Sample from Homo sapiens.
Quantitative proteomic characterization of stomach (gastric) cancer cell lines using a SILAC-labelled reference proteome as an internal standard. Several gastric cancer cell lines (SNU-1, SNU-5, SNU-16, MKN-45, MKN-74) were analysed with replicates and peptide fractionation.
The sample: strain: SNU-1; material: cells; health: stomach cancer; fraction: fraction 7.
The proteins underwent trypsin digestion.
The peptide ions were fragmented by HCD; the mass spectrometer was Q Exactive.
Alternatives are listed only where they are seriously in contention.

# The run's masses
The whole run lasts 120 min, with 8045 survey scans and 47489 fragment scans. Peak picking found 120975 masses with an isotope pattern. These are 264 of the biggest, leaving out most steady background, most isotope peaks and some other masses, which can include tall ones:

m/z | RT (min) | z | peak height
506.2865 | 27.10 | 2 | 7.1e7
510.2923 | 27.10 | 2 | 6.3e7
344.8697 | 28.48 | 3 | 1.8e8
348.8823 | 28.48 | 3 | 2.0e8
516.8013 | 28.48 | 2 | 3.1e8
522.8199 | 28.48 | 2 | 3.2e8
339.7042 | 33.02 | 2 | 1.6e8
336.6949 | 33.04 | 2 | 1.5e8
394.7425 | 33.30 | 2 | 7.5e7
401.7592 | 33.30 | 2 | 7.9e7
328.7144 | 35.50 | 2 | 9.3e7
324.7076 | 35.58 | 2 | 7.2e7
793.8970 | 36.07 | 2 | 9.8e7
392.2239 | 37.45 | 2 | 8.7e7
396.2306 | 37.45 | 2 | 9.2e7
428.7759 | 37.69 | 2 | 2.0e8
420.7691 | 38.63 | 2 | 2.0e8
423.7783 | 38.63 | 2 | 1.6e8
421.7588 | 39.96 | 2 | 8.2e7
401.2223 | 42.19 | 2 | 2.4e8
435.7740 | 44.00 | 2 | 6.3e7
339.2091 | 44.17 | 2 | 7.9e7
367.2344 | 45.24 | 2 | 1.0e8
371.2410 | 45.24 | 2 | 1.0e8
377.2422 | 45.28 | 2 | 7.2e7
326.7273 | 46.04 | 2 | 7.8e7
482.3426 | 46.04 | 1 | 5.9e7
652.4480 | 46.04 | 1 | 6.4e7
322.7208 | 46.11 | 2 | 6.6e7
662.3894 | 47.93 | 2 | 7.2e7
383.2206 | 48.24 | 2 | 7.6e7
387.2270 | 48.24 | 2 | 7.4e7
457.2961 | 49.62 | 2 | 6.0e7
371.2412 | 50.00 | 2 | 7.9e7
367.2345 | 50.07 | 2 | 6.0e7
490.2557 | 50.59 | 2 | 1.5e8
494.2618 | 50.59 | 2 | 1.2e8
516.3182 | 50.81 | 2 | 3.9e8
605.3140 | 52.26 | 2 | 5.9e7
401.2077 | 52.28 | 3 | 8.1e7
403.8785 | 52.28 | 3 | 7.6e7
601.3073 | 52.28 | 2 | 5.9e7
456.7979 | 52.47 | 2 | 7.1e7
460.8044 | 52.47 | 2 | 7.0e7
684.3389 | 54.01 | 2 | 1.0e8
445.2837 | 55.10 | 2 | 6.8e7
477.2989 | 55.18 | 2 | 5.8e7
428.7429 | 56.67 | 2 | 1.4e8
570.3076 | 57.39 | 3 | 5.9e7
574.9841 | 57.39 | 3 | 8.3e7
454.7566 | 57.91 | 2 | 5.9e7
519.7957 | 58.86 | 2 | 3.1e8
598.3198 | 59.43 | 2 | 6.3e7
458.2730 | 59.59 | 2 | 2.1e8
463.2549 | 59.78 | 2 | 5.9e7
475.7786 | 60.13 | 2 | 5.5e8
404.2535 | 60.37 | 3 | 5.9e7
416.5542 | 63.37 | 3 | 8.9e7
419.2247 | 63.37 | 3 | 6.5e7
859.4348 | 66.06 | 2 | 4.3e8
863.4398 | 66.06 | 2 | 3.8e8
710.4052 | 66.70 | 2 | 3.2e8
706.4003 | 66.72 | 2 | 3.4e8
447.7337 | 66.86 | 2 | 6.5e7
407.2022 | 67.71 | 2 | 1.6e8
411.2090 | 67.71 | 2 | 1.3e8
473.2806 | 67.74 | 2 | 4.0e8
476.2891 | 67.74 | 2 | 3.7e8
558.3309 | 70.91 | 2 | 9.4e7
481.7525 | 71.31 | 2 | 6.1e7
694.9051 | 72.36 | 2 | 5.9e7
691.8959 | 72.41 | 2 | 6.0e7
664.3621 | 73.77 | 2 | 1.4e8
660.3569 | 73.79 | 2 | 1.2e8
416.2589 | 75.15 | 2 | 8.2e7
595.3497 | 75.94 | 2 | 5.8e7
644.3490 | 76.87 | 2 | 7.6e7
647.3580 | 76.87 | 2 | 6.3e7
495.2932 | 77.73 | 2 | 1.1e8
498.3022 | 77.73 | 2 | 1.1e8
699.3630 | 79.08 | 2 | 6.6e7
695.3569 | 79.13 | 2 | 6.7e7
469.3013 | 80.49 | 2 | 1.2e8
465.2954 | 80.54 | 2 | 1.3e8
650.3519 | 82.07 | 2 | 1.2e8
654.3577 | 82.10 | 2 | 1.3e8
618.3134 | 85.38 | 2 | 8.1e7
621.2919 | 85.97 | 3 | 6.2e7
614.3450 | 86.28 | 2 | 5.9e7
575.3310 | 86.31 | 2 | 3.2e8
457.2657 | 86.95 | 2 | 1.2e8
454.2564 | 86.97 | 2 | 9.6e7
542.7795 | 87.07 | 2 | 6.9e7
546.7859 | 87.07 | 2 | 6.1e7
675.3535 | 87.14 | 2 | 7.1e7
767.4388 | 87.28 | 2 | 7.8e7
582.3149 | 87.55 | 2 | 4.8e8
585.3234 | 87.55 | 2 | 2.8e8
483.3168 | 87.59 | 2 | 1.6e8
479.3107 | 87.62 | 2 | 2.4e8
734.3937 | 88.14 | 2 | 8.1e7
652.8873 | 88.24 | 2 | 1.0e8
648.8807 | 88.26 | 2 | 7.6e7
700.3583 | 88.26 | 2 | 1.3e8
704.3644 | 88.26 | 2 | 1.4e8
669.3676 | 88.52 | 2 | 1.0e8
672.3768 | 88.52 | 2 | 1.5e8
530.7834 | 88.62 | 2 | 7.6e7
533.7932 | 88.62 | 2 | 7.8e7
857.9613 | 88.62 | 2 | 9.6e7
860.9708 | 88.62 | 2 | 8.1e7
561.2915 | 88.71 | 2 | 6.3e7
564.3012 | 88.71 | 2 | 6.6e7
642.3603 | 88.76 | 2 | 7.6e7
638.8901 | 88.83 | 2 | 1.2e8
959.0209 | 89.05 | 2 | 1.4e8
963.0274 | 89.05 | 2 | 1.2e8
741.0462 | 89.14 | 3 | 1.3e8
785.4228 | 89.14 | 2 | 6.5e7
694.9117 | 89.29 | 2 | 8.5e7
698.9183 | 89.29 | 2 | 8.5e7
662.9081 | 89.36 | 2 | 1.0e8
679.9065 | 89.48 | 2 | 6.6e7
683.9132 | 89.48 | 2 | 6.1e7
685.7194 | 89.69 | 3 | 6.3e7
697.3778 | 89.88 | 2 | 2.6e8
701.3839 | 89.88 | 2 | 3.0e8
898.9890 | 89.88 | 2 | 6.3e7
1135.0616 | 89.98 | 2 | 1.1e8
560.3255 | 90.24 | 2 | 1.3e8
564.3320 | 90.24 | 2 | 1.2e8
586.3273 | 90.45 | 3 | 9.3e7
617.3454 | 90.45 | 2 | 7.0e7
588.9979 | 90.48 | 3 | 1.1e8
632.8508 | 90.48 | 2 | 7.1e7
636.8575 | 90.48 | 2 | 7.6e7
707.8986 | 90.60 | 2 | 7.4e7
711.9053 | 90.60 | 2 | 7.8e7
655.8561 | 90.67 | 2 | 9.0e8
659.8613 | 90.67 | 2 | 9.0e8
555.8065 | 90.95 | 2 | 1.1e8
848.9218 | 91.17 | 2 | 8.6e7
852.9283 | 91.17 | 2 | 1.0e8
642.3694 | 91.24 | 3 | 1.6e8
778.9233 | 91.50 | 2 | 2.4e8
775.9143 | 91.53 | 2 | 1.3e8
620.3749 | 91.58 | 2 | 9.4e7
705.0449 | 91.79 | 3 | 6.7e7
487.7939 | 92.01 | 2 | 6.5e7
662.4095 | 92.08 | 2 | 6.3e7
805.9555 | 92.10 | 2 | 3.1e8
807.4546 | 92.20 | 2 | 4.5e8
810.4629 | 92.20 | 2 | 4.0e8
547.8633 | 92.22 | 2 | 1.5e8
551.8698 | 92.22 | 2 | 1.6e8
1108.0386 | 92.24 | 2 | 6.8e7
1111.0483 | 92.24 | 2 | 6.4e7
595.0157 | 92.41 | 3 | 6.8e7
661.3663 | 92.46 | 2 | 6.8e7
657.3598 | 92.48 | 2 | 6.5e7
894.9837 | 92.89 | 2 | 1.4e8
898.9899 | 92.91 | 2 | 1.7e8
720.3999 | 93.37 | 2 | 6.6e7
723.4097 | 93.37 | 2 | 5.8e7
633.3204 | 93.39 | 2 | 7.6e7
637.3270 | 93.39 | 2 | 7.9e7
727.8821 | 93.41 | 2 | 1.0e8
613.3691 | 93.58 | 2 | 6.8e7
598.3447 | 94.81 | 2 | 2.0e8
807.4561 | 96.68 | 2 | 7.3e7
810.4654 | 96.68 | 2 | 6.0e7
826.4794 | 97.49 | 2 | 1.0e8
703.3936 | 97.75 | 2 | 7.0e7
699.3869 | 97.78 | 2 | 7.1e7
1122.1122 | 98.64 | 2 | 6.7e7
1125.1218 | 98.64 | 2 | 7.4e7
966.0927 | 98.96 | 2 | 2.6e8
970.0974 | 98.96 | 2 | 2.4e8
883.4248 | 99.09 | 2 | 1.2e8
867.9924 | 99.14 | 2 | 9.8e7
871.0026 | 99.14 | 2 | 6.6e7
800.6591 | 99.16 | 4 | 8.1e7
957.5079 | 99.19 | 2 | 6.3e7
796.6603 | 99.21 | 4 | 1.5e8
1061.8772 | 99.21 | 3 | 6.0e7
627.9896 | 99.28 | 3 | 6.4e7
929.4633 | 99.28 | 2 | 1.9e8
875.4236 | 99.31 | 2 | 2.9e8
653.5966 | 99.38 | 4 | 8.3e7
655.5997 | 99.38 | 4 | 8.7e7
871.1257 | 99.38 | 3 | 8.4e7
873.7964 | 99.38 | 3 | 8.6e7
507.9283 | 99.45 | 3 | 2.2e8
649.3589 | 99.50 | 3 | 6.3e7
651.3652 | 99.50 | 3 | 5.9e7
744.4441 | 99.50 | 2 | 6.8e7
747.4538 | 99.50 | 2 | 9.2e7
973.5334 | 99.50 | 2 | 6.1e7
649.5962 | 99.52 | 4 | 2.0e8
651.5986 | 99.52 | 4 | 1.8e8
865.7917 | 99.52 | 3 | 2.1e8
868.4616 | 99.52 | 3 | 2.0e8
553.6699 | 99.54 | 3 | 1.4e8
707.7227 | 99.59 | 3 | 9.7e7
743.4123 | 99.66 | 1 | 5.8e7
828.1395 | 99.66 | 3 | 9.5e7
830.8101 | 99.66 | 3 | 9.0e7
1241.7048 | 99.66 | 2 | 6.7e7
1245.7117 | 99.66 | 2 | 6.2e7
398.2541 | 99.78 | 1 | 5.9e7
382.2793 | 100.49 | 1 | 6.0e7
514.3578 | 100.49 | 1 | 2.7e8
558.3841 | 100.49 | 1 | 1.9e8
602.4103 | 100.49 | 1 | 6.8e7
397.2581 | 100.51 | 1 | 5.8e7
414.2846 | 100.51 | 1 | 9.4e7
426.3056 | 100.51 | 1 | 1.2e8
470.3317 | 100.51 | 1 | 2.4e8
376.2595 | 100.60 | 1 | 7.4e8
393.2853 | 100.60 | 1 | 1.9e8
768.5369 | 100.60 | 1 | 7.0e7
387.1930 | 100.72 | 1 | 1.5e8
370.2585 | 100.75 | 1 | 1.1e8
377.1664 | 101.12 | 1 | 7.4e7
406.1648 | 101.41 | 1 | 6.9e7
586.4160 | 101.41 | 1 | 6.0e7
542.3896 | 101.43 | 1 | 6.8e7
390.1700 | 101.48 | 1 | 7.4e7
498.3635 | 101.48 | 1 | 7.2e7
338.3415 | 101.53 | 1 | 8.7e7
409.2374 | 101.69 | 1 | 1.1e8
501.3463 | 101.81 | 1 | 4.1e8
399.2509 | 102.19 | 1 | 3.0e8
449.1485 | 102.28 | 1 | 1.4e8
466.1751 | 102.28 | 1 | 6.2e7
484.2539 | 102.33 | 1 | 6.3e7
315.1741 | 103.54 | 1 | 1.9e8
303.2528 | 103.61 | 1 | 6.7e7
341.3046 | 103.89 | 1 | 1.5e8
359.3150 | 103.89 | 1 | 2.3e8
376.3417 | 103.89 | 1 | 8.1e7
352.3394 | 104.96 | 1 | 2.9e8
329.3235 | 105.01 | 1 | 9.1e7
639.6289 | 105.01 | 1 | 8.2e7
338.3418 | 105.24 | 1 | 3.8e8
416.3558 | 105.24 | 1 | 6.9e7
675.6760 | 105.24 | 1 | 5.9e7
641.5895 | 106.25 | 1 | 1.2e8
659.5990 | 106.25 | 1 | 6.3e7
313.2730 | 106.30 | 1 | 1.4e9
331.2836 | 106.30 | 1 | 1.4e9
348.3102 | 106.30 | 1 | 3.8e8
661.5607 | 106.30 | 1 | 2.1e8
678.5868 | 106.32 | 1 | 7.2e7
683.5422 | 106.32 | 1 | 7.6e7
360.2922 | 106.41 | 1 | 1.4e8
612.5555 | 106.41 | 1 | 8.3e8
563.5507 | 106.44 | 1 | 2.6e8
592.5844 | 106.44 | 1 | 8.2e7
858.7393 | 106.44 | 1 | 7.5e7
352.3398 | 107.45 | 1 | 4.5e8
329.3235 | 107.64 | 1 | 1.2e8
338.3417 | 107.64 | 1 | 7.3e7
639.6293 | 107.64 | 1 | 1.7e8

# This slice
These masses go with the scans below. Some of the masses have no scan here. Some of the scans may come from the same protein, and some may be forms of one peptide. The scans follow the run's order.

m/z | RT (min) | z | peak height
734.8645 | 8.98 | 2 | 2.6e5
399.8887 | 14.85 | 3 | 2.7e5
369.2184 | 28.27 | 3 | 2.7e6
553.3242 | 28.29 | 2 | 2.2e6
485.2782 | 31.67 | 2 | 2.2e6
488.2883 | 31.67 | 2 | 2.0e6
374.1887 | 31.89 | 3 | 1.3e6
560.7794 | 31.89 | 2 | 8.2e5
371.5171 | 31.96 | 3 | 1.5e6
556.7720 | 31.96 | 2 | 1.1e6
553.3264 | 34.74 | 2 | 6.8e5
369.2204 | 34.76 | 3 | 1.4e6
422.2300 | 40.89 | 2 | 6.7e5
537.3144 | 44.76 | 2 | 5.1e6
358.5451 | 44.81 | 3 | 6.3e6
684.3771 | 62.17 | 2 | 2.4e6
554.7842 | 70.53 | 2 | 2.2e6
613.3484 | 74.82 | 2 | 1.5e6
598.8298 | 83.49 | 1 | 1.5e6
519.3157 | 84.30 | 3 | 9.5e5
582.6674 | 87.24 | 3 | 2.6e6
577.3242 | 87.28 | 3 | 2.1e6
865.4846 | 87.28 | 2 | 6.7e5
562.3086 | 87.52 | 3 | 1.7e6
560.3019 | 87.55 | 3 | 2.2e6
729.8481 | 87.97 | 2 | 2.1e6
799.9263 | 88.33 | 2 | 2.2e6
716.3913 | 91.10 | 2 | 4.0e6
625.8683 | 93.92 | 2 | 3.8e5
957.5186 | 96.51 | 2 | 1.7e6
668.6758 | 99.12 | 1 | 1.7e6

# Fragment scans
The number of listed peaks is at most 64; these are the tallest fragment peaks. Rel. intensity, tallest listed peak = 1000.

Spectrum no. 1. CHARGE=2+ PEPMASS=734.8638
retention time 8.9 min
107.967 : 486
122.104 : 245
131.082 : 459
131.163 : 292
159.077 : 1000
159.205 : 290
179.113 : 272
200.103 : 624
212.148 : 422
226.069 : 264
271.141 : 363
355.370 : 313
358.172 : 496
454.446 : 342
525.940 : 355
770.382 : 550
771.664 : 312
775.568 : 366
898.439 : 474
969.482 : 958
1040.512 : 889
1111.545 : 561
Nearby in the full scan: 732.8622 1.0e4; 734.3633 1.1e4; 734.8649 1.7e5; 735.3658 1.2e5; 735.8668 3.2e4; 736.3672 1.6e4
Assignments:
  212.148 y2 +GK[+8.0142]
  770.382 y8
  898.439 y9 +Q
  969.482 y10 +A
  1040.512 y11 +A
  1111.545 y12 +A
  159.077 b2 +SA
  358.172 b4 +AQ
  131.082 a2
  200.103 AQ internal
  271.141 AAQ internal
Peptide candidates:
* SAAQAAAQTNSNAAGK[+8.0142] (90%)
Source protein: SERPINE1 mRNA-binding protein 1 (SERBP1, Q8NC51)

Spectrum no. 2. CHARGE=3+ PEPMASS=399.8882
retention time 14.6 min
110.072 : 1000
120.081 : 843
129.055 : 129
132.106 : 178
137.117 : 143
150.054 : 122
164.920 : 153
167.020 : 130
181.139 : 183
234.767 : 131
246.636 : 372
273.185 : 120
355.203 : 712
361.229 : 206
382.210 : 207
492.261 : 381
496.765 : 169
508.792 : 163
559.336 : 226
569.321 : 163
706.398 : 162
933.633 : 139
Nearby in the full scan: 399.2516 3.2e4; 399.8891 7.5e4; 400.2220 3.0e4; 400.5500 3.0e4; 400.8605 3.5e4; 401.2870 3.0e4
Assignments:
  181.139 y1 +R[+6.0201]
  355.203 y3 +SS
  492.261 y4 +H
  246.636 y4^2
  361.229 b3 +R[+6.0201]PT
  706.398 b6 +PTF
  110.072 immonium H
  120.081 immonium F
Peptide candidates:
* R[+6.0201]PTPTFHSSR[+6.0201] (99%)
Source protein: Microtubule-actin cross-linking factor 1, isoforms 1/2/3/4/5 (MACF1, Q9UPN3)

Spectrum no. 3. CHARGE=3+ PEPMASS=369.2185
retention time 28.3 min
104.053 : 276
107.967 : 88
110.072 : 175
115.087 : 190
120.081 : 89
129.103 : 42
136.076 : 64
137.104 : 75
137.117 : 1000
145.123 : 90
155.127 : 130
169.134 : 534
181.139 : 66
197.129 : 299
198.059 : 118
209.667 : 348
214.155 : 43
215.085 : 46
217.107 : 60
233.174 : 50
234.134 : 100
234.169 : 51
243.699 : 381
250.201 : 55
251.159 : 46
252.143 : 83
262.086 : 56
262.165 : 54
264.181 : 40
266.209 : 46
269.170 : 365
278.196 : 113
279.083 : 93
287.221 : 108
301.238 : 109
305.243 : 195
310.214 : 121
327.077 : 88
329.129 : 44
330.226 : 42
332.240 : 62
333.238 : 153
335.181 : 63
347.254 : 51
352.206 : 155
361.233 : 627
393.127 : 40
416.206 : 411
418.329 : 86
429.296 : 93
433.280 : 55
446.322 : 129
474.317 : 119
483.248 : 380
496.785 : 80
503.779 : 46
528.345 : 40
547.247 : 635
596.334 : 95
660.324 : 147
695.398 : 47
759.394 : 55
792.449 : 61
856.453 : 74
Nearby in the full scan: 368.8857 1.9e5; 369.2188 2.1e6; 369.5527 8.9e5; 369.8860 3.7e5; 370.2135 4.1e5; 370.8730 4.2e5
Assignments:
  155.127 y1 +K[+8.0142]
  269.170 y2 +N
  416.206 y3 +M[+15.9949]
  547.247 y4 +M
  759.394 y6 +VL
  856.453 y7 +P
  496.785 y8^2 +K[+8.0142]
  250.201 b2 +IK[+8.0142]
  347.254 b3 +P
  446.322 b4 +V
  137.117 y1-H2O
  251.159 y2-H2O
  252.143 y2-NH3
  352.206 y3-CH4SO
  483.248 y4-CH4SO
  596.334 y5-CH4SO
  695.398 y6-CH4SO
  792.449 y7-CH4SO
  233.174 b2-NH3
  330.226 b3-NH3
  429.296 b4-NH3
  418.329 a4
  310.214 PVL internal
  333.238 K[+8.0142]PV internal
  393.127 MM[+15.9949]N internal
  104.053 immonium M
Peptide candidates:
* IK[+8.0142]PVLMM[+15.9949]NK[+8.0142] (95%)
Source protein: Elongation factor 2 (EEF2, P13639)

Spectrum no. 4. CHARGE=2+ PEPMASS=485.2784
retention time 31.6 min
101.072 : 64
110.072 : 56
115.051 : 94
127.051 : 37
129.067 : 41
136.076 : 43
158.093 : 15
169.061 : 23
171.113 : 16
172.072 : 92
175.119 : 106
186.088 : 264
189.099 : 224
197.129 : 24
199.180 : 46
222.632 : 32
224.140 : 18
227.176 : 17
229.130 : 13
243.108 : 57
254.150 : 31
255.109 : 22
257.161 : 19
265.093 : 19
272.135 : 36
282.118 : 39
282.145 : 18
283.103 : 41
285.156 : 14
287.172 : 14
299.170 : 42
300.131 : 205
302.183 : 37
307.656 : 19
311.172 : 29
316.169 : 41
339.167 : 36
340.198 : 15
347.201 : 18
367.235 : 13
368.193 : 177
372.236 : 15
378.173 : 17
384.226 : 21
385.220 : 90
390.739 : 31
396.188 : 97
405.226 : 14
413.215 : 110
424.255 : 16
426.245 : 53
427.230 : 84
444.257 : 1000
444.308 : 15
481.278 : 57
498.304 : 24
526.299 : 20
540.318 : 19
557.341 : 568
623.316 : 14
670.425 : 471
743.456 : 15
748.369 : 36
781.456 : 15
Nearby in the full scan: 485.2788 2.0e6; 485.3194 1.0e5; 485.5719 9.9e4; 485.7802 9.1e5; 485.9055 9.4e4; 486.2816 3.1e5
Assignments:
  175.119 y1 +R
  347.201 y3 +TA
  444.257 y4 +P
  557.341 y5 +I
  670.425 y6 +I
  115.051 b2 +GG
  172.072 b3 +G
  300.131 b4 +Q
  413.215 b5 +I
  526.299 b6 +I
  158.093 y1-NH3
  229.130 y2-NH3
  426.245 y4-H2O
  427.230 y4-NH3
  540.318 y5-NH3
  781.456 y7-NH3
  390.739 y7-H2O^2
  282.118 b4-H2O
  283.103 b4-NH3
  396.188 b5-NH3
  272.135 a4
  385.220 a5
  498.304 a6
  186.088 GQ internal
  199.180 II-CO internal
  227.176 II internal
  243.108 GGQ internal
  299.170 GQI internal
  101.072 immonium Q
Peptide candidates:
* GGGQIIPTAR (99%)
Source protein: Elongation factor 2 (EEF2, P13639) (or a close relative)

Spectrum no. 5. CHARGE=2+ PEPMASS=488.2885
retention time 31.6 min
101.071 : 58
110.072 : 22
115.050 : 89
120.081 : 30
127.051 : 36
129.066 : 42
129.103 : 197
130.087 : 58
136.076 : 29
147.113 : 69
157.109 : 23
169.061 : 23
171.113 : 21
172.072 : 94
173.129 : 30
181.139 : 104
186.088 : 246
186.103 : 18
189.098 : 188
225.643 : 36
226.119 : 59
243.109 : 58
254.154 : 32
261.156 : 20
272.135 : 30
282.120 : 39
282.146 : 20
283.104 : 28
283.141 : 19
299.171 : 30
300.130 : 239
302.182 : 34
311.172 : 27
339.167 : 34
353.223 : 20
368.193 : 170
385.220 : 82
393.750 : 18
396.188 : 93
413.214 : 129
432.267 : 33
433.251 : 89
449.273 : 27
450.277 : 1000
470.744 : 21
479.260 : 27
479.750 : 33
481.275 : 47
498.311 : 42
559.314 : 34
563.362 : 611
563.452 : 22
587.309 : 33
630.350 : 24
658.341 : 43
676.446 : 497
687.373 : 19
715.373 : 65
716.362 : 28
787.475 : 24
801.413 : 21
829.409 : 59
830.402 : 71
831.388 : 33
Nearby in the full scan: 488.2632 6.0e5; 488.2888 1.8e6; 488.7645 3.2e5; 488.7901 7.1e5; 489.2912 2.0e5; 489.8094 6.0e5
Compared with scan 4, this peptide measures about 6.02 Da heavier. Recurring here: scan 4's b2, b3, b4 and b5. Shifted by that mass: scan 4's y1 to 181.139, y3 to 353.223, y4 to 450.277, y5 to 563.362, y6 to 676.446.
Assignments:
  181.139 y1 +R[+6.0201]
  353.223 y3 +TA
  450.277 y4 +P
  563.362 y5 +I
  676.446 y6 +I
  115.050 b2 +GG
  172.072 b3 +G
  300.130 b4 +Q
  413.214 b5 +I
  432.267 y4-H2O
  433.251 y4-NH3
  787.475 y7-NH3
  393.750 y7-H2O^2
  282.120 b4-H2O
  283.104 b4-NH3
  396.188 b5-NH3
  272.135 a4
  385.220 a5
  186.088 GQ internal
  243.109 GGQ internal
  299.171 GQI internal
  101.071 immonium Q
Peptide candidates:
* GGGQIIPTAR[+6.0201] (99%)
Source protein: Elongation factor 2 (EEF2, P13639) (or a close relative)

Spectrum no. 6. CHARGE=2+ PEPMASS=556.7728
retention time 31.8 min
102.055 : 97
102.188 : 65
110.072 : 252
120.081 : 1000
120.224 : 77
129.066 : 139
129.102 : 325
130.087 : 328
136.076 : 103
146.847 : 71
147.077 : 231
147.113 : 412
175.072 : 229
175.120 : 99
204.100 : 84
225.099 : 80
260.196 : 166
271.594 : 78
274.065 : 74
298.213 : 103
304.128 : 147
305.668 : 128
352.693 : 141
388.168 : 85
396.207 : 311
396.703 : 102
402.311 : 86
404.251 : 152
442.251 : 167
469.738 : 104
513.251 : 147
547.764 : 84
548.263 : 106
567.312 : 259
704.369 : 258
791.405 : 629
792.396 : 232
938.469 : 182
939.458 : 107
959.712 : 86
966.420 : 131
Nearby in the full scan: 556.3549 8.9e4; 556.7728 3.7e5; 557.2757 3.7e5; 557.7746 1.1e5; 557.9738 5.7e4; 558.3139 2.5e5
Assignments:
  147.113 y1 +K
  260.196 y2 +L
  404.251 y4 +SG
  567.312 y5 +Y
  704.369 y6 +H
  352.693 y6^2
  791.405 y7 +S
  396.207 y7^2
  938.469 y8 +F
  469.738 y8^2
  513.251 y9^2 +S
  175.072 b2 +SS
  966.420 b9
  129.102 y1-H2O
  130.087 y1-NH3
  304.128 b3-H2O
  147.077 a2
  547.764 precursor-H2O^2
  548.263 precursor-NH3^2
  225.099 SH internal
  110.072 immonium H
  120.081 immonium F
  136.076 immonium Y
Peptide candidates:
* SSFSHYSGLK (99%)
Source protein: SERPINE1 mRNA-binding protein 1 (SERBP1, Q8NC51)

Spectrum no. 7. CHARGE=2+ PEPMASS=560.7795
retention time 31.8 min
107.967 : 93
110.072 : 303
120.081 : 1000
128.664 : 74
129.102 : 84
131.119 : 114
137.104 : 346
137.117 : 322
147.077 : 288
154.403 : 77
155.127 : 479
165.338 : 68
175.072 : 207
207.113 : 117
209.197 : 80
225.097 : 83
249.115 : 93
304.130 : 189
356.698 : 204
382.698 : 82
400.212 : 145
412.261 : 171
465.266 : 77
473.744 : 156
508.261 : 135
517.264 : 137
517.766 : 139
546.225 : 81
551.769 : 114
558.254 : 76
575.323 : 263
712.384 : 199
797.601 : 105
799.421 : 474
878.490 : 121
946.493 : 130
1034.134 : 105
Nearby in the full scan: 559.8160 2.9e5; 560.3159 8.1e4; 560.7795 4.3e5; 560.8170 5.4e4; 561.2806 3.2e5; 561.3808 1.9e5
Compared with scan 6, this peptide measures about 8.01 Da heavier. Shared peaks include that scan's b2. Shifted by that mass, divided by the ion's charge: scan 6's y1 to 155.127, y4 to 412.261, y5 to 575.323, y6 to 712.384, y6^2 to 356.698.
Assignments:
  155.127 y1 +K[+8.0142]
  412.261 y4 +SGL
  575.323 y5 +Y
  712.384 y6 +H
  356.698 y6^2
  799.421 y7 +S
  400.212 y7^2
  946.493 y8 +F
  473.744 y8^2
  517.264 y9^2 +S
  175.072 b2 +SS
  546.225 b5 +FSH
  137.117 y1-H2O
  508.261 y9-H2O^2
  304.130 b3-H2O
  147.077 a2
  551.769 precursor-H2O^2
  225.097 SH internal
  110.072 immonium H
  120.081 immonium F
  517.766 y9^2 iso1
Peptide candidates:
* SSFSHYSGLK[+8.0142] (99%)
Source protein: SERPINE1 mRNA-binding protein 1 (SERBP1, Q8NC51)

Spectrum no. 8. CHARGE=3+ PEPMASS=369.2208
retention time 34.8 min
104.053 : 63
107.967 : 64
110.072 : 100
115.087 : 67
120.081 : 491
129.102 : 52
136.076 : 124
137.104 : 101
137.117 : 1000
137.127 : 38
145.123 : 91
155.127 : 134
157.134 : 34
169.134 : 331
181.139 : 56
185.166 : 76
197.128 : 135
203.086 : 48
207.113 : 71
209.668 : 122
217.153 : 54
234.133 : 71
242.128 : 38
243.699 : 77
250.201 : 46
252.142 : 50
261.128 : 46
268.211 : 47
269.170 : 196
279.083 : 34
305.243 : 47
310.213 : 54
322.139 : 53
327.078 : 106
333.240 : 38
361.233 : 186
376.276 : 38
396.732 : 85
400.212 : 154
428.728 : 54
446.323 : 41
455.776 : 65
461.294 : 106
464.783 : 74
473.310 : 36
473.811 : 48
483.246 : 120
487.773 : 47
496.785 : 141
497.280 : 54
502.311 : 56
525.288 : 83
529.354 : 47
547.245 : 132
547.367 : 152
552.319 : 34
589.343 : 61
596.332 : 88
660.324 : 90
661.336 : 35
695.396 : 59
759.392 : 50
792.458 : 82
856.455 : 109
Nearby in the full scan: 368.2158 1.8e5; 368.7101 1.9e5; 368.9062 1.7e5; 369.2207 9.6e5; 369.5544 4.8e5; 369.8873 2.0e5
The same precursor as scan 3, but 7 min later. A modification may sit on another residue here, which would move the fragments between the two sites. The peaks in common include that scan's b2, b4, y1, y2, y4, y6, y7 and y8^2.
Assignments:
  155.127 y1 +K[+8.0142]
  269.170 y2 +N
  400.212 y3 +M
  547.245 y4 +M[+15.9949]
  660.324 y5 +L
  759.392 y6 +V
  856.455 y7 +P
  428.728 y7^2
  496.785 y8^2 +K[+8.0142]
  250.201 b2 +IK[+8.0142]
  446.323 b4 +PV
  137.117 y1-H2O
  252.142 y2-NH3
  483.246 y4-CH4SO
  596.332 y5-CH4SO
  695.396 y6-CH4SO
  792.458 y7-CH4SO
  396.732 y7-CH4SO^2
  464.783 y8-CH4SO^2
  104.053 immonium M
Peptide candidates:
* IK[+8.0142]PVLM[+15.9949]MNK[+8.0142] (98%)
Source protein: Elongation factor 2 (EEF2, P13639)

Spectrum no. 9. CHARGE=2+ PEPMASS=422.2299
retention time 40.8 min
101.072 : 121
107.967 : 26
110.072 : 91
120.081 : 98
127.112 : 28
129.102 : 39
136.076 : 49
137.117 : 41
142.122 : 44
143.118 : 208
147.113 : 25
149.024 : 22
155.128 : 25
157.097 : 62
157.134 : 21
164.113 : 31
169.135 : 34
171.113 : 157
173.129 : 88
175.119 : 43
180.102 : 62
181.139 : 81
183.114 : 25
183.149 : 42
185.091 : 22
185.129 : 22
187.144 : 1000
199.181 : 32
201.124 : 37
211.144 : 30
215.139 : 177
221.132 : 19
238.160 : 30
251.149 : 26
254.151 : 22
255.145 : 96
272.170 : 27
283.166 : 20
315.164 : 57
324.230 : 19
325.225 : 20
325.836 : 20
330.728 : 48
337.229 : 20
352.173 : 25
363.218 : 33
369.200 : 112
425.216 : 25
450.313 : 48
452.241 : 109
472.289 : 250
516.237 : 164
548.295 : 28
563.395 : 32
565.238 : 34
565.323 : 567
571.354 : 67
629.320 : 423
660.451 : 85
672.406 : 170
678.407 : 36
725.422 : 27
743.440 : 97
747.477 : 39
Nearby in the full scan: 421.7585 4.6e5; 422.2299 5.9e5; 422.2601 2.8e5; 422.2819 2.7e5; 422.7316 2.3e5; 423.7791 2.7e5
Assignments:
  181.139 y1 +R[+6.0201]
  238.160 y2 +G
  369.200 y3 +M
  516.237 y4 +M[+15.9949]
  629.320 y5 +L
  315.164 y5^2
  215.139 b2 +TI
  164.113 y1-NH3
  221.132 y2-NH3
  352.173 y3-NH3
  452.241 y4-CH4SO
  565.323 y5-CH4SO
  283.166 y5-CH4SO^2
  678.407 y6-CH4SO
  187.144 a2
Peptide candidates:
* TILM[+15.9949]MGR[+6.0201] (99%)
Source protein: Elongation factor 2 (EEF2, P13639)

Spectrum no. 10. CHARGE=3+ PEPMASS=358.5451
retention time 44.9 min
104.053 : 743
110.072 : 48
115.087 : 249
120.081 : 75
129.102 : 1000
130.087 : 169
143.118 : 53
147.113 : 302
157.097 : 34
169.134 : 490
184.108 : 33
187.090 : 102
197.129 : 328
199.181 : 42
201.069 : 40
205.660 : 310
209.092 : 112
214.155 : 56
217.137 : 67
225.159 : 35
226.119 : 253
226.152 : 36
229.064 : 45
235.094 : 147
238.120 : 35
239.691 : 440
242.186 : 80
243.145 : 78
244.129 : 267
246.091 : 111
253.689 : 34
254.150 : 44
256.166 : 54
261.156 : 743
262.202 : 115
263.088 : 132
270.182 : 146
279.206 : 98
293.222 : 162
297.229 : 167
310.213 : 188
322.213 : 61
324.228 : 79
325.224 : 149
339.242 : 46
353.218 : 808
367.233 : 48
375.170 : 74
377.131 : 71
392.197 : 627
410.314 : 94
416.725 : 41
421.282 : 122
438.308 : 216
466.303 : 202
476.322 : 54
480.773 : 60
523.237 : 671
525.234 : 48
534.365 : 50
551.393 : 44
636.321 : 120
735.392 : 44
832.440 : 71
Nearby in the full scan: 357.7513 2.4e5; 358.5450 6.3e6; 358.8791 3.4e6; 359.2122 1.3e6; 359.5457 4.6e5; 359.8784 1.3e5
Assignments:
  147.113 y1 +K
  261.156 y2 +N
  392.197 y3 +M
  523.237 y4 +M
  636.321 y5 +L
  735.392 y6 +V
  832.440 y7 +P
  416.725 y7^2
  480.773 y8^2 +K
  242.186 b2 +IK
  339.242 b3 +P
  438.308 b4 +V
  551.393 b5 +L
  129.102 y1-H2O
  130.087 y1-NH3
  243.145 y2-H2O
  244.129 y2-NH3
  375.170 y3-NH3
  225.159 b2-NH3
  322.213 b3-NH3
  421.282 b4-NH3
  534.365 b5-NH3
  410.314 a4
  169.134 PV-CO internal
  197.129 PV internal
  235.094 MM-CO internal
  246.091 MN internal
  263.088 MM internal
  310.213 PVL internal
  325.224 KPV internal
  377.131 MMN internal
  104.053 immonium M
Peptide candidates:
* IKPVLMMNK (99%)
Source protein: Elongation factor 2 (EEF2, P13639)

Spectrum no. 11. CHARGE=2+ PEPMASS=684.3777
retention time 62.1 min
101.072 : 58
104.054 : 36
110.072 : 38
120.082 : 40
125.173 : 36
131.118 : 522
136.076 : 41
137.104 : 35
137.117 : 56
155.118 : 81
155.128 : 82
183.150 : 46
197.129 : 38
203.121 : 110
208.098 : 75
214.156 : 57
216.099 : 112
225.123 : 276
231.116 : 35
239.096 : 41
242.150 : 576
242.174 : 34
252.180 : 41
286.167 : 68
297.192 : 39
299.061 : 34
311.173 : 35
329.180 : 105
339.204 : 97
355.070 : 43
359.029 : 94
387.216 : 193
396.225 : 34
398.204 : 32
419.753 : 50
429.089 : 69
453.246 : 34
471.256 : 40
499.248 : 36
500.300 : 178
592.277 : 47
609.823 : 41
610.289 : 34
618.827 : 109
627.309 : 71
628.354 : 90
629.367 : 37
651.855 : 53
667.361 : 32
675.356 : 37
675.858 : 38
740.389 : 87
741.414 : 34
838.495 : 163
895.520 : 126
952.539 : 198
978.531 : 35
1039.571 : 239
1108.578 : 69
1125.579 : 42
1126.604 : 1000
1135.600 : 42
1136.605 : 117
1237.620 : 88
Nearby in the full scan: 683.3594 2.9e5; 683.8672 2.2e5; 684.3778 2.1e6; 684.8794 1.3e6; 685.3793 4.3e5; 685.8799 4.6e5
Assignments:
  155.128 y1 +K[+8.0142]
  286.167 y2 +M
  387.216 y3 +T
  500.300 y4 +I
  628.354 y5 +Q
  838.495 y7 +PL
  419.753 y7^2
  895.520 y8 +G
  952.539 y9 +G
  1039.571 y10 +S
  1126.604 y11 +S
  242.150 b2 +IQ
  329.180 b3 +S
  627.309 b7
  740.389 b8 +L
  137.117 y1-H2O
  618.827 y12-H2O^2
  225.123 b2-NH3
  311.173 b3-H2O
  398.204 b4-H2O
  610.289 b7-NH3
  214.156 a2
  675.858 precursor-NH3^2
  216.099 QS internal
  339.204 PLQ internal
  396.225 GPLQ internal
  101.072 immonium Q
  104.054 immonium M
Peptide candidates:
* IQSSGGPLQITMK[+8.0142] (99%)
Source protein: Phosphopantothenate--cysteine ligase (PPCS, Q9HAB8)

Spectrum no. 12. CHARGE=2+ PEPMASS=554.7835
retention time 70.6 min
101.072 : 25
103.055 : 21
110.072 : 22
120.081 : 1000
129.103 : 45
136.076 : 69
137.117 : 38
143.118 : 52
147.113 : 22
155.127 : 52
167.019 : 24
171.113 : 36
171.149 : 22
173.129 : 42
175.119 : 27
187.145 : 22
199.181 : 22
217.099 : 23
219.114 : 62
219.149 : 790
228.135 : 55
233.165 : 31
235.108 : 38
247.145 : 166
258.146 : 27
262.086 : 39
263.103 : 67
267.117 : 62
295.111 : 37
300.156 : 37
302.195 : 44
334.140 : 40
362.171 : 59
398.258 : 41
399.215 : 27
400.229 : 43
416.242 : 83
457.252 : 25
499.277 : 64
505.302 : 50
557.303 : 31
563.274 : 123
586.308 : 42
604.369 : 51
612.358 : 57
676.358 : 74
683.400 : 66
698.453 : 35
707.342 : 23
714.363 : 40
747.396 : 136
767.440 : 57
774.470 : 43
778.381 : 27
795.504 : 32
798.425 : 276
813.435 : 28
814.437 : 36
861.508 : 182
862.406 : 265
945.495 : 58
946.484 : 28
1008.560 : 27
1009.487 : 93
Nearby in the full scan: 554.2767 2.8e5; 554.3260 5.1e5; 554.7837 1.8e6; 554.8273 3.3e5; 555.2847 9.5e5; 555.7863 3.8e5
Assignments:
  155.127 y1 +K[+8.0142]
  302.195 y2 +F
  416.242 y3 +N
  563.274 y4 +M[+15.9949]
  676.358 y5 +I
  747.396 y6 +A
  1009.487 y8 +FD
  247.145 b2 +VF
  362.171 b3 +D
  137.117 y1-H2O
  399.215 y3-NH3
  499.277 y4-CH4SO
  612.358 y5-CH4SO
  683.400 y6-CH4SO
  798.425 y7-CH4SO
  945.495 y8-CH4SO
  219.149 a2
  235.108 FD-CO internal
  262.086 M[+15.9949]N internal
  263.103 FD internal
  300.156 DAI internal
  334.140 FDA internal
  120.081 immonium F
Peptide candidates:
* VFDAIM[+15.9949]NFK[+8.0142] (99%)
Source protein: Elongation factor 2 (EEF2, P13639)

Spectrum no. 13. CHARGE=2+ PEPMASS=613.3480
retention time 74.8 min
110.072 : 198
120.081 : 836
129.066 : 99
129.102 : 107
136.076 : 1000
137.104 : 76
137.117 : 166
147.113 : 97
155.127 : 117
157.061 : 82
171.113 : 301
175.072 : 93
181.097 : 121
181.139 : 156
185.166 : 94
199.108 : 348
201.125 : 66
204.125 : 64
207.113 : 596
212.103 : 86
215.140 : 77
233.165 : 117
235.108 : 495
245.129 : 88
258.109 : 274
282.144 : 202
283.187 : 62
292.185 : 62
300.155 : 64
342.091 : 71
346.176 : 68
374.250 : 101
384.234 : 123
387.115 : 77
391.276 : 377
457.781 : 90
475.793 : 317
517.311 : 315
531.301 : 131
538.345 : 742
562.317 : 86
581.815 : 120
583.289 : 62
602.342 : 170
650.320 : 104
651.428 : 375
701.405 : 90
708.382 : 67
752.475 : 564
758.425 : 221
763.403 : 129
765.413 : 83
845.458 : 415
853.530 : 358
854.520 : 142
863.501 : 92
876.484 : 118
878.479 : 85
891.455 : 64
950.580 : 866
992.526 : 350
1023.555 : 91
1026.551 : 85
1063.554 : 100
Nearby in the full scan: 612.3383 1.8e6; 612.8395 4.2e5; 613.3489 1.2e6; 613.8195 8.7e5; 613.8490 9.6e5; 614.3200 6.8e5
Assignments:
  181.139 y1 +R[+6.0201]
  391.276 y3 +PI
  538.345 y4 +F
  651.428 y5 +I
  752.475 y6 +T
  853.530 y7 +T
  950.580 y8 +P
  475.793 y8^2
  175.072 b2 +SS
  374.250 y3-NH3
  517.311 y9-H2O^2
  157.061 b2-H2O
  258.109 b3-H2O
  171.113 TP-CO internal
  181.097 TP-H2O internal
  199.108 TP internal
  215.140 TI internal
  245.129 FP internal
  282.144 TPT-H2O internal
  300.155 TPT internal
  120.081 immonium F
Peptide candidates:
* SSTPTTIFPIR[+6.0201] (99%)
Source protein: THO complex subunit 6 (THOC6, Q86W42)

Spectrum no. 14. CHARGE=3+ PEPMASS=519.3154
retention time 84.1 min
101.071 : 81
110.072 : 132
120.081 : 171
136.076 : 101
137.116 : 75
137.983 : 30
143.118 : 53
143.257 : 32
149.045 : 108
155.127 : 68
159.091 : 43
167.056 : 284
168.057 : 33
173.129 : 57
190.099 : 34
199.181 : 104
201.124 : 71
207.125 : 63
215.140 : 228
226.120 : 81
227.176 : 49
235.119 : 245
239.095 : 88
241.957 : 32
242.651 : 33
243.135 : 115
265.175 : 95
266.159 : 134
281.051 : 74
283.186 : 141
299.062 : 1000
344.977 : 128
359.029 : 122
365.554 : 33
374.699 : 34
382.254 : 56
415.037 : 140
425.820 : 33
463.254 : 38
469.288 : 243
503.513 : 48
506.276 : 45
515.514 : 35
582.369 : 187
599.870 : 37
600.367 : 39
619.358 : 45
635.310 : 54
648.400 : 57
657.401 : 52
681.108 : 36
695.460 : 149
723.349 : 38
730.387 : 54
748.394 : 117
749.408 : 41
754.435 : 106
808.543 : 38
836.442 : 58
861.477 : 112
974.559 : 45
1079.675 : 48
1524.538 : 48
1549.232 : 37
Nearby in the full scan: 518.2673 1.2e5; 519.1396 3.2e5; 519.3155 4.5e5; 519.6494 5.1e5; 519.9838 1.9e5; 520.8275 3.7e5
Assignments:
  155.127 y1 +K[+8.0142]
  283.186 y2 +Q
  382.254 y3 +V
  469.288 y4 +S
  582.369 y5 +L
  695.460 y6 +L
  808.543 y7 +L
  1079.675 y10 +TGL
  657.401 y12^2 +PH
  243.135 b2 +IE
  635.310 b6
  748.394 b7 +L
  374.699 b7^2
  861.477 b8 +L
  974.559 b9 +L
  137.116 y1-H2O
  265.175 y2-H2O
  266.159 y2-NH3
  599.870 y11-H2O^2
  600.367 y11-NH3^2
  648.400 y12-H2O^2
  730.387 b7-H2O
  215.140 a2
  619.358 PHTGLL internal
  101.071 immonium Q
  110.072 immonium H
Peptide candidates:
* IEPHTGLLLLSVQK[+8.0142] (99%)
Source protein: Desmoplakin (DSP, P15924)

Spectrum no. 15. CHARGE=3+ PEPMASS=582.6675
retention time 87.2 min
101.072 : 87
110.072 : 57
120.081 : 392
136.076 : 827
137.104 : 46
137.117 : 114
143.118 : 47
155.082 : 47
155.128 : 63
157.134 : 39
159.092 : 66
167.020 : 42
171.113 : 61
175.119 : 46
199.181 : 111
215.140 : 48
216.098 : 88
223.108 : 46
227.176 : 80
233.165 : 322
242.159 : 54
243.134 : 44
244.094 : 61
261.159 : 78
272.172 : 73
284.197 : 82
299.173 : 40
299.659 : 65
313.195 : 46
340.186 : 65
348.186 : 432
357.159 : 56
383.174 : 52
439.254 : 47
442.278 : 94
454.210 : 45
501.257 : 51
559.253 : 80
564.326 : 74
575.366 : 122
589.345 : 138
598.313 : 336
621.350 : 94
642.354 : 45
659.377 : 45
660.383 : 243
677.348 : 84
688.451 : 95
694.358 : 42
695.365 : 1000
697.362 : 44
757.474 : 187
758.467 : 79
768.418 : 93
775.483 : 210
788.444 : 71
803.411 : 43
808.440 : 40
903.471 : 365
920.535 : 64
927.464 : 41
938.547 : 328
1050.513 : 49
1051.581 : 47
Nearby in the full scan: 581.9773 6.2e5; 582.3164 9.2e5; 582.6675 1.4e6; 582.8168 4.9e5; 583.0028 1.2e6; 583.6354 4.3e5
Assignments:
  155.128 y1 +K[+8.0142]
  242.159 y2 +S
  313.195 y3 +A
  501.257 y5 +GM
  598.313 y6 +P
  299.659 y6^2
  695.365 y7 +P
  348.186 y7^2
  808.440 y8 +L
  575.366 b5
  688.451 b6 +I
  775.483 b7 +S
  938.547 b8 +Y
  137.117 y1-H2O
  677.348 y7-H2O
  757.474 b7-H2O
  920.535 b8-H2O
  155.082 PG internal
  215.140 EL-CO internal
  243.134 EL internal
  340.186 PEL internal
  357.159 PGMA internal
  383.174 PPGM internal
  439.254 PELV internal
  454.210 PPGMA internal
  136.076 immonium Y
Peptide candidates:
* K[+8.0142]PELVISYLPPGMASK[+8.0142] (99%)
Source protein: General transcription factor II-I (GTF2I, P78347)

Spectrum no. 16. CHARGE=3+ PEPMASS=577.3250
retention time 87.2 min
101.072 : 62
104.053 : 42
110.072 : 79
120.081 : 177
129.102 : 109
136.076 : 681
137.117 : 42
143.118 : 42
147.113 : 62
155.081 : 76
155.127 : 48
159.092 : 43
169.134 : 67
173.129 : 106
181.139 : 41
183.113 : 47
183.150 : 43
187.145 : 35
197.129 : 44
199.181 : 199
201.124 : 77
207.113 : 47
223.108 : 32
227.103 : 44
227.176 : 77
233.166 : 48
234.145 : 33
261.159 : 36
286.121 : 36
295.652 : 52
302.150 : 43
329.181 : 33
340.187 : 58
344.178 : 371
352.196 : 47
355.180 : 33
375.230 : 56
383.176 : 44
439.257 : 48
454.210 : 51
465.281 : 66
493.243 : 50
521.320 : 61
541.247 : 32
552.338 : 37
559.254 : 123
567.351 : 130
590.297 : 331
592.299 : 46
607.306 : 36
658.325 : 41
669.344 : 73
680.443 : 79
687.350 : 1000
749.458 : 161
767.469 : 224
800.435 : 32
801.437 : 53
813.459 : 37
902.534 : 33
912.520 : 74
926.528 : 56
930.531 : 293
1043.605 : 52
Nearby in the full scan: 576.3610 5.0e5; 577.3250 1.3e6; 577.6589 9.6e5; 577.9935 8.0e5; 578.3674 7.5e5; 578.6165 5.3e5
Assignments:
  147.113 y1 +K
  234.145 y2 +S
  493.243 y5 +GMA
  590.297 y6 +P
  295.652 y6^2
  687.350 y7 +P
  344.178 y7^2
  800.435 y8 +L
  801.437 y15^2
  567.351 b5
  767.469 b7 +IS
  930.531 b8 +Y
  129.102 y1-H2O
  669.344 y7-H2O
  749.458 b7-H2O
  375.230 b7-H2O^2
  912.520 b8-H2O
  902.534 a8
  155.081 PG internal
  173.129 IS-CO internal
  183.113 IS-H2O internal
  201.124 IS internal
  227.103 PE internal
  286.121 PGM internal
  340.187 PEL internal
  383.176 PPGM internal
  439.257 PELV internal
  454.210 PPGMA internal
  541.247 PPGMAS internal
  552.338 PELVI internal
  104.053 immonium M
  136.076 immonium Y
Peptide candidates:
* KPELVISYLPPGMASK (99%)
Source protein: General transcription factor II-I (GTF2I, P78347)

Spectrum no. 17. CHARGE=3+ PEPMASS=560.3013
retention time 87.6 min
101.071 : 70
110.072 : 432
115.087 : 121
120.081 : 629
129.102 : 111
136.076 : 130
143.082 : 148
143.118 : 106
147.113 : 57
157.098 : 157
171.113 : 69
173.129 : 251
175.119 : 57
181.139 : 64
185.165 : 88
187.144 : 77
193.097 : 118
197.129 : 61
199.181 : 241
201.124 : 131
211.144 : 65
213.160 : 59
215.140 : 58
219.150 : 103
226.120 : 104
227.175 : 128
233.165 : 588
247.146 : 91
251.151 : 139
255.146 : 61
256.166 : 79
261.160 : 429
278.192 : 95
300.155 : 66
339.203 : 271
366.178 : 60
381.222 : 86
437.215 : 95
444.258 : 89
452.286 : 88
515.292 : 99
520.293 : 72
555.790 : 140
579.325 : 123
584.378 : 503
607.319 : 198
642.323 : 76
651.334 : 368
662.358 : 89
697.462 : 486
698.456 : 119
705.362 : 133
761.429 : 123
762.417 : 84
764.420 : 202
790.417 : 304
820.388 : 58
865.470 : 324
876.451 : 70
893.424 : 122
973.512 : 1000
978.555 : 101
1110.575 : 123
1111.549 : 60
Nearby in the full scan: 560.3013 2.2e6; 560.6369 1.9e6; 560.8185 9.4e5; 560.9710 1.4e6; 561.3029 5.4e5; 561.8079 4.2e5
Assignments:
  175.119 y1 +R
  444.258 y4 +TAP
  515.292 y5 +A
  662.358 y6 +F
  761.429 y7 +V
  381.222 y7^2
  876.451 y8 +D
  973.512 y9 +P
  1110.575 y10 +H
  555.790 y10^2
  705.362 y13^2 +ADL
  790.417 y15^2 +GL
  157.098 b2 +VG
  255.146 y2-NH3
  129.102 a2
  300.155 LAD internal
  366.178 DLH internal
  437.215 ADLH internal
  110.072 immonium H
  120.081 immonium F
Peptide candidates:
* VGLADLHPDVFATAPR (99%)
Source protein: Large ribosomal subunit protein uL4m (MRPL4, Q9BYD3)

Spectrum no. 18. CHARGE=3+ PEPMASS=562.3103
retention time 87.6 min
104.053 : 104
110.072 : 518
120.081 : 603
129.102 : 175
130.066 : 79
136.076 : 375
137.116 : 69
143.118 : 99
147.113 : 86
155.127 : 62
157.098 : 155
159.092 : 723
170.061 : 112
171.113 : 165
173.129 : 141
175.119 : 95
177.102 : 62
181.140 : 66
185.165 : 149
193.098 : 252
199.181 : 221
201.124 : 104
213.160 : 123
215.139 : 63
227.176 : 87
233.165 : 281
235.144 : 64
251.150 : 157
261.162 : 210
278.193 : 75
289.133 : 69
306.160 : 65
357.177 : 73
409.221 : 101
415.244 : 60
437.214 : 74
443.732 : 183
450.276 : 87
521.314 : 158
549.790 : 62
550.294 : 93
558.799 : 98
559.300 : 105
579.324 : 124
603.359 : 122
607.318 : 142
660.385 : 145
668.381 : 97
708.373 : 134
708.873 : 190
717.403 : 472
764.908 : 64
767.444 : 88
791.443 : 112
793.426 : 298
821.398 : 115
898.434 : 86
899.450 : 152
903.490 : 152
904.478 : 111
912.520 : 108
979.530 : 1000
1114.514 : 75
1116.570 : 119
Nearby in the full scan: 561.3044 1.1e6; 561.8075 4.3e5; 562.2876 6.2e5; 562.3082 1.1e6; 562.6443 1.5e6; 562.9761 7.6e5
Compared with scan 17, this peptide measures about 6.03 Da heavier. Recurring here: scan 17's b2. Moved by the same mass: that scan's y1 to 181.140, y4 to 450.276, y5 to 521.314, y6 to 668.381, y7 to 767.444.
Assignments:
  181.140 y1 +R[+6.0201]
  278.193 y2 +P
  175.119 y3^2 +A
  450.276 y4 +T
  521.314 y5 +A
  261.162 y5^2
  668.381 y6 +F
  767.444 y7 +V
  979.530 y9 +PD
  558.799 y10^2 +H
  708.373 y13^2 +ADL
  764.908 y14^2 +L
  793.426 y15^2 +G
  157.098 b2 +VG
  549.790 y10-H2O^2
  129.102 a2
  357.177 GLAD internal
  437.214 ADLH internal
  110.072 immonium H
  120.081 immonium F
  559.300 y10^2 iso1
  708.873 y13^2 iso1
Peptide candidates:
* VGLADLHPDVFATAPR[+6.0201] (99%)
Source protein: Large ribosomal subunit protein uL4m (MRPL4, Q9BYD3)

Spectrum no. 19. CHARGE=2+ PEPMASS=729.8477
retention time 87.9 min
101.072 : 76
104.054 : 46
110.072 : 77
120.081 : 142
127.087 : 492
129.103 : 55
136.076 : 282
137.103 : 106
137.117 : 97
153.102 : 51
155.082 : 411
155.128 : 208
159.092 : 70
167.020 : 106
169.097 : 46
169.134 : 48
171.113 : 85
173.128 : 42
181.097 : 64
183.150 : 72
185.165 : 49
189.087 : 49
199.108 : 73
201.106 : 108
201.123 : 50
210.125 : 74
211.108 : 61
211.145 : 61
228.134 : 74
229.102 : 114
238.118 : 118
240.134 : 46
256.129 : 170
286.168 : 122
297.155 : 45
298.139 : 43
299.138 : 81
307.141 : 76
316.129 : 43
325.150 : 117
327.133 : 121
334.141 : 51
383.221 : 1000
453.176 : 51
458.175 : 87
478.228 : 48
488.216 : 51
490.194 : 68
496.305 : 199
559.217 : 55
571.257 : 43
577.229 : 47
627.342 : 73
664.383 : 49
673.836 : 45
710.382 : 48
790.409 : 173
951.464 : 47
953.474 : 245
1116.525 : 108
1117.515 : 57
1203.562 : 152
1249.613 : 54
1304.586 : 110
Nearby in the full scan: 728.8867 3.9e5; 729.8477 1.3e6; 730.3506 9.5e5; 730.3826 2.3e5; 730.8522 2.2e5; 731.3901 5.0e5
Assignments:
  155.128 y1 +K[+8.0142]
  286.168 y2 +M
  383.221 y3 +P
  496.305 y4 +L
  627.342 y5 +M
  790.409 y6 +Y
  953.474 y7 +Y
  1203.562 y9 +SY
  155.082 b2 +GP
  256.129 b3 +T
  137.117 y1-H2O
  238.118 b3-H2O
  325.150 b4-H2O
  488.216 b5-H2O
  127.087 a2
  228.134 a3
  171.113 PT-CO internal
  181.097 PT-H2O internal
  183.150 LP-CO internal
  189.087 TS internal
  199.108 PT internal
  201.106 PM-CO internal
  211.145 LP internal
  229.102 PM internal
  299.138 YY-CO internal
  327.133 YY internal
  458.175 YYM internal
  490.194 YYY internal
  571.257 YYML internal
  577.229 SYYY internal
  104.054 immonium M
  136.076 immonium Y
Peptide candidates:
* GPTSYYYMLPMK[+8.0142] (99%)
Source protein: Large ribosomal subunit protein uL4m (MRPL4, Q9BYD3)

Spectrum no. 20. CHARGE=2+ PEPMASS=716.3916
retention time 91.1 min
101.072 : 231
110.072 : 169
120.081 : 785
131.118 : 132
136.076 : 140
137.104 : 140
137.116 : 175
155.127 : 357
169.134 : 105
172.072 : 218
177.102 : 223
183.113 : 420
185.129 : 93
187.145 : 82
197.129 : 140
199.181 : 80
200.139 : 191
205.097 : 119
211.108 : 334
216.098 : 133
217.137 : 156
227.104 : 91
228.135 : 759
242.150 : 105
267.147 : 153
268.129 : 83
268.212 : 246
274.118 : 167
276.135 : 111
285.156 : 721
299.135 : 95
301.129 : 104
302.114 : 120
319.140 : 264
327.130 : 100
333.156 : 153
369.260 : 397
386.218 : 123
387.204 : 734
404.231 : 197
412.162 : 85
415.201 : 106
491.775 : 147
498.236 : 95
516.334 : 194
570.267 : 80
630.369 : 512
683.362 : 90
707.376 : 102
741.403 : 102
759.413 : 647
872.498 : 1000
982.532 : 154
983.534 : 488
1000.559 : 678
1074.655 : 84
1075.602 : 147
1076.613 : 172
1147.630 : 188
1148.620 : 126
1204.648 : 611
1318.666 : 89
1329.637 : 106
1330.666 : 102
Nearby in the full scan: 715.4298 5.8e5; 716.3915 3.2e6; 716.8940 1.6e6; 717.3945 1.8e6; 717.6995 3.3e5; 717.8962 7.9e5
Assignments:
  155.127 y1 +K[+8.0142]
  268.212 y2 +L
  369.260 y3 +T
  630.369 y5 +NF
  759.413 y6 +E
  872.498 y7 +L
  1000.559 y8 +Q
  1147.630 y9 +F
  1204.648 y10 +G
  228.135 b2 +LN
  285.156 b3 +G
  137.116 y1-H2O
  741.403 y6-H2O
  983.534 y8-NH3
  491.775 y8-H2O^2
  211.108 b2-NH3
  267.147 b3-H2O
  268.129 b3-NH3
  415.201 b4-NH3
  200.139 a2
  172.072 NG internal
  177.102 GF-CO internal
  205.097 GF internal
  242.150 QL internal
  276.135 FQ internal
  319.140 NGF internal
  333.156 GFQ internal
  101.072 immonium Q
  120.081 immonium F
Peptide candidates:
* LNGFQLENFTLK[+8.0142] (99%)
Source protein: Insulin-like growth factor 2 mRNA-binding protein 3 (IGF2BP3, O00425)

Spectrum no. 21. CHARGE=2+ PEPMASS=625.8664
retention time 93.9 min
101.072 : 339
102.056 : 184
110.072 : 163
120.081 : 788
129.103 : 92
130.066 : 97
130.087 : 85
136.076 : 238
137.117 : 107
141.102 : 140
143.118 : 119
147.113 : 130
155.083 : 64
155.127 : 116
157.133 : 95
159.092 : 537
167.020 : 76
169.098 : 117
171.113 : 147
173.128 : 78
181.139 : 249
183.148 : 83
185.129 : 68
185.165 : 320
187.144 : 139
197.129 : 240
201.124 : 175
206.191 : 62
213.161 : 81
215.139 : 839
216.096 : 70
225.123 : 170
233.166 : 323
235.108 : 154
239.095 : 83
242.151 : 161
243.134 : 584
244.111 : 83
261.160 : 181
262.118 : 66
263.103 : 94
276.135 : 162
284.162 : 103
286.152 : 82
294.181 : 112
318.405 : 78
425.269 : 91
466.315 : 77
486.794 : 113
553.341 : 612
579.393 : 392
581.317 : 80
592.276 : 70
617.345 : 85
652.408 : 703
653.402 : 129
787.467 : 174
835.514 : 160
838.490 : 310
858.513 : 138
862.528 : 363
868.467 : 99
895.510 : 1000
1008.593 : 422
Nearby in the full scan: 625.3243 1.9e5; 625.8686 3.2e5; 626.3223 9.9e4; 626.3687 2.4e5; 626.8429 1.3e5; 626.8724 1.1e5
Assignments:
  181.139 y1 +R[+6.0201]
  553.341 y5
  652.408 y6 +V
  838.490 y7 +W
  895.510 y8 +G
  1008.593 y9 +L
  243.134 b2 +EL
  225.123 b2-H2O
  102.056 a1
  215.139 a2
  143.118 LG-CO internal
  157.133 LA-CO internal
  171.113 LG internal
  185.129 LA internal
  159.092 immonium W
Peptide candidates:
* ELLGWVSTLAR[+6.0201] (99%)
Source protein: Microtubule-actin cross-linking factor 1, isoforms 1/2/3/4/5 (MACF1, Q9UPN3)

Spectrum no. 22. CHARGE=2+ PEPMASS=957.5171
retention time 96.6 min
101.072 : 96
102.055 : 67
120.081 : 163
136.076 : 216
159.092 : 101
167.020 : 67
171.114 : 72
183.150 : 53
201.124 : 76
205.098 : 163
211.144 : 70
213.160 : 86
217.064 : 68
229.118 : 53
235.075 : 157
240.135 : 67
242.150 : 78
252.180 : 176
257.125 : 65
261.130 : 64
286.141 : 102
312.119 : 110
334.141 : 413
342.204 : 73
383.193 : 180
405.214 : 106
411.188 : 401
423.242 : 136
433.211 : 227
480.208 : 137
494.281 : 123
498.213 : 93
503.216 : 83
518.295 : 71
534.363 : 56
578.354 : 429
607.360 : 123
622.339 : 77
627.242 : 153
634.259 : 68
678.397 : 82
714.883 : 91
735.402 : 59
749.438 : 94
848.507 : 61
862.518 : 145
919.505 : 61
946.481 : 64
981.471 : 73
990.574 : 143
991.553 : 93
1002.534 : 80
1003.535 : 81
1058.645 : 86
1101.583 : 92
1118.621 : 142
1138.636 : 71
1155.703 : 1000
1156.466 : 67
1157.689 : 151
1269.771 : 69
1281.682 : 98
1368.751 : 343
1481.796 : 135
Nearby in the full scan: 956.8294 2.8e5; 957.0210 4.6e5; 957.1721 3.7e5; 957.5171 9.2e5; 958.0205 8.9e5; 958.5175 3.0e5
Assignments:
  252.180 y2 +PK[+8.0142]
  423.242 y4 +GN
  494.281 y5 +A
  607.360 y6 +L
  678.397 y7 +A
  749.438 y8 +A
  862.518 y9 +L
  990.574 y10 +Q
  1118.621 y11 +Q
  1281.682 y12 +Y
  1368.751 y13 +S
  1481.796 y14 +I
  205.098 b2 +FG
  334.141 b3 +E
  433.211 b4 +V
  405.214 a4
  242.150 LAG internal
  286.141 GEV internal
  101.072 immonium Q
  102.055 immonium E
  120.081 immonium F
  136.076 immonium Y
Peptide candidates:
* FGEVISYQQLAALAGNPK[+8.0142] (99%)
Source protein: Methylated-DNA--protein-cysteine methyltransferase (MGMT, P16455)

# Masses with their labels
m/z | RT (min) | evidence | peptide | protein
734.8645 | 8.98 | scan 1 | SAAQAAAQTNSNAAGK[+8.0142] | SERBP1
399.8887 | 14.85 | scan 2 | R[+6.0201]PTPTFHSSR[+6.0201] | MACF1
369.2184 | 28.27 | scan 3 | IK[+8.0142]PVLMM[+15.9949]NK[+8.0142] | EEF2
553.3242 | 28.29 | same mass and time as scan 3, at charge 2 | IK[+8.0142]PVLMM[+15.9949]NK[+8.0142] | EEF2
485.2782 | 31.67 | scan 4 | GGGQIIPTAR | EEF2 (or a close relative)
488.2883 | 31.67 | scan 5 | GGGQIIPTAR[+6.0201] | EEF2 (or a close relative)
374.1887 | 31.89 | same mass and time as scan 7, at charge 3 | SSFSHYSGLK[+8.0142] | SERBP1
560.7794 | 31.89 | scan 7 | SSFSHYSGLK[+8.0142] | SERBP1
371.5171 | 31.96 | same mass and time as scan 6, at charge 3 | SSFSHYSGLK | SERBP1
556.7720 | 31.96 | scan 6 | SSFSHYSGLK | SERBP1
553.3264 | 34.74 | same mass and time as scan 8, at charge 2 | IK[+8.0142]PVLM[+15.9949]MNK[+8.0142] | EEF2
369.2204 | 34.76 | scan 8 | IK[+8.0142]PVLM[+15.9949]MNK[+8.0142] | EEF2
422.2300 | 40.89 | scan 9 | TILM[+15.9949]MGR[+6.0201] | EEF2
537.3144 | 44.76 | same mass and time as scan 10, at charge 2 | IKPVLMMNK | EEF2
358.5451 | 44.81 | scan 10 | IKPVLMMNK | EEF2
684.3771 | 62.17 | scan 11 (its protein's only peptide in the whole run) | IQSSGGPLQITMK[+8.0142] | PPCS (rests on one peptide)
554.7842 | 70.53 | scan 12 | VFDAIM[+15.9949]NFK[+8.0142] | EEF2
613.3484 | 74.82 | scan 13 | SSTPTTIFPIR[+6.0201] | THOC6
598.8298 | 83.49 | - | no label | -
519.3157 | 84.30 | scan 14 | IEPHTGLLLLSVQK[+8.0142] | DSP
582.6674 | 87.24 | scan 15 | K[+8.0142]PELVISYLPPGMASK[+8.0142] | GTF2I
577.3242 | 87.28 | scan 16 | KPELVISYLPPGMASK | GTF2I
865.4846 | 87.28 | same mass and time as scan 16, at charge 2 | KPELVISYLPPGMASK | GTF2I
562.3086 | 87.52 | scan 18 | VGLADLHPDVFATAPR[+6.0201] | MRPL4
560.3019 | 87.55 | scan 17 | VGLADLHPDVFATAPR | MRPL4
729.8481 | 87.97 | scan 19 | GPTSYYYMLPMK[+8.0142] | MRPL4
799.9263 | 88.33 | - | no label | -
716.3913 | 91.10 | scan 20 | LNGFQLENFTLK[+8.0142] | IGF2BP3
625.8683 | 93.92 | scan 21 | ELLGWVSTLAR[+6.0201] | MACF1
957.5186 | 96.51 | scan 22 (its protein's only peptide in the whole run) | FGEVISYQQLAALAGNPK[+8.0142] | MGMT (rests on one peptide)
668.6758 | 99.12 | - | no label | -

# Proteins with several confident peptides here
- Scans 1, 6 and 7: 2 peptides of SERPINE1 mRNA-binding protein 1 (SERBP1, Q8NC51). These scans cover residues 53-68 and 202-211 of its 408 residues.
- Scans 2 and 21: 2 peptides of Microtubule-actin cross-linking factor 1, isoforms 1/2/3/4/5 (MACF1, Q9UPN3). These scans cover residues 1433-1443 and 7271-7280 of its 7388 residues.
- Scans 3, 4, 5, 8, 9, 10 and 12: 4 peptides of Elongation factor 2 (EEF2, P13639). These scans cover residues 151-159, 300-308, 450-456 and 717-726 of its 858 residues. 1 of the peptides could also come from a close relative.
- Scans 17, 18 and 19: 2 peptides of Large ribosomal subunit protein uL4m (MRPL4, Q9BYD3). These scans cover residues 77-92 and 157-168 of its 311 residues.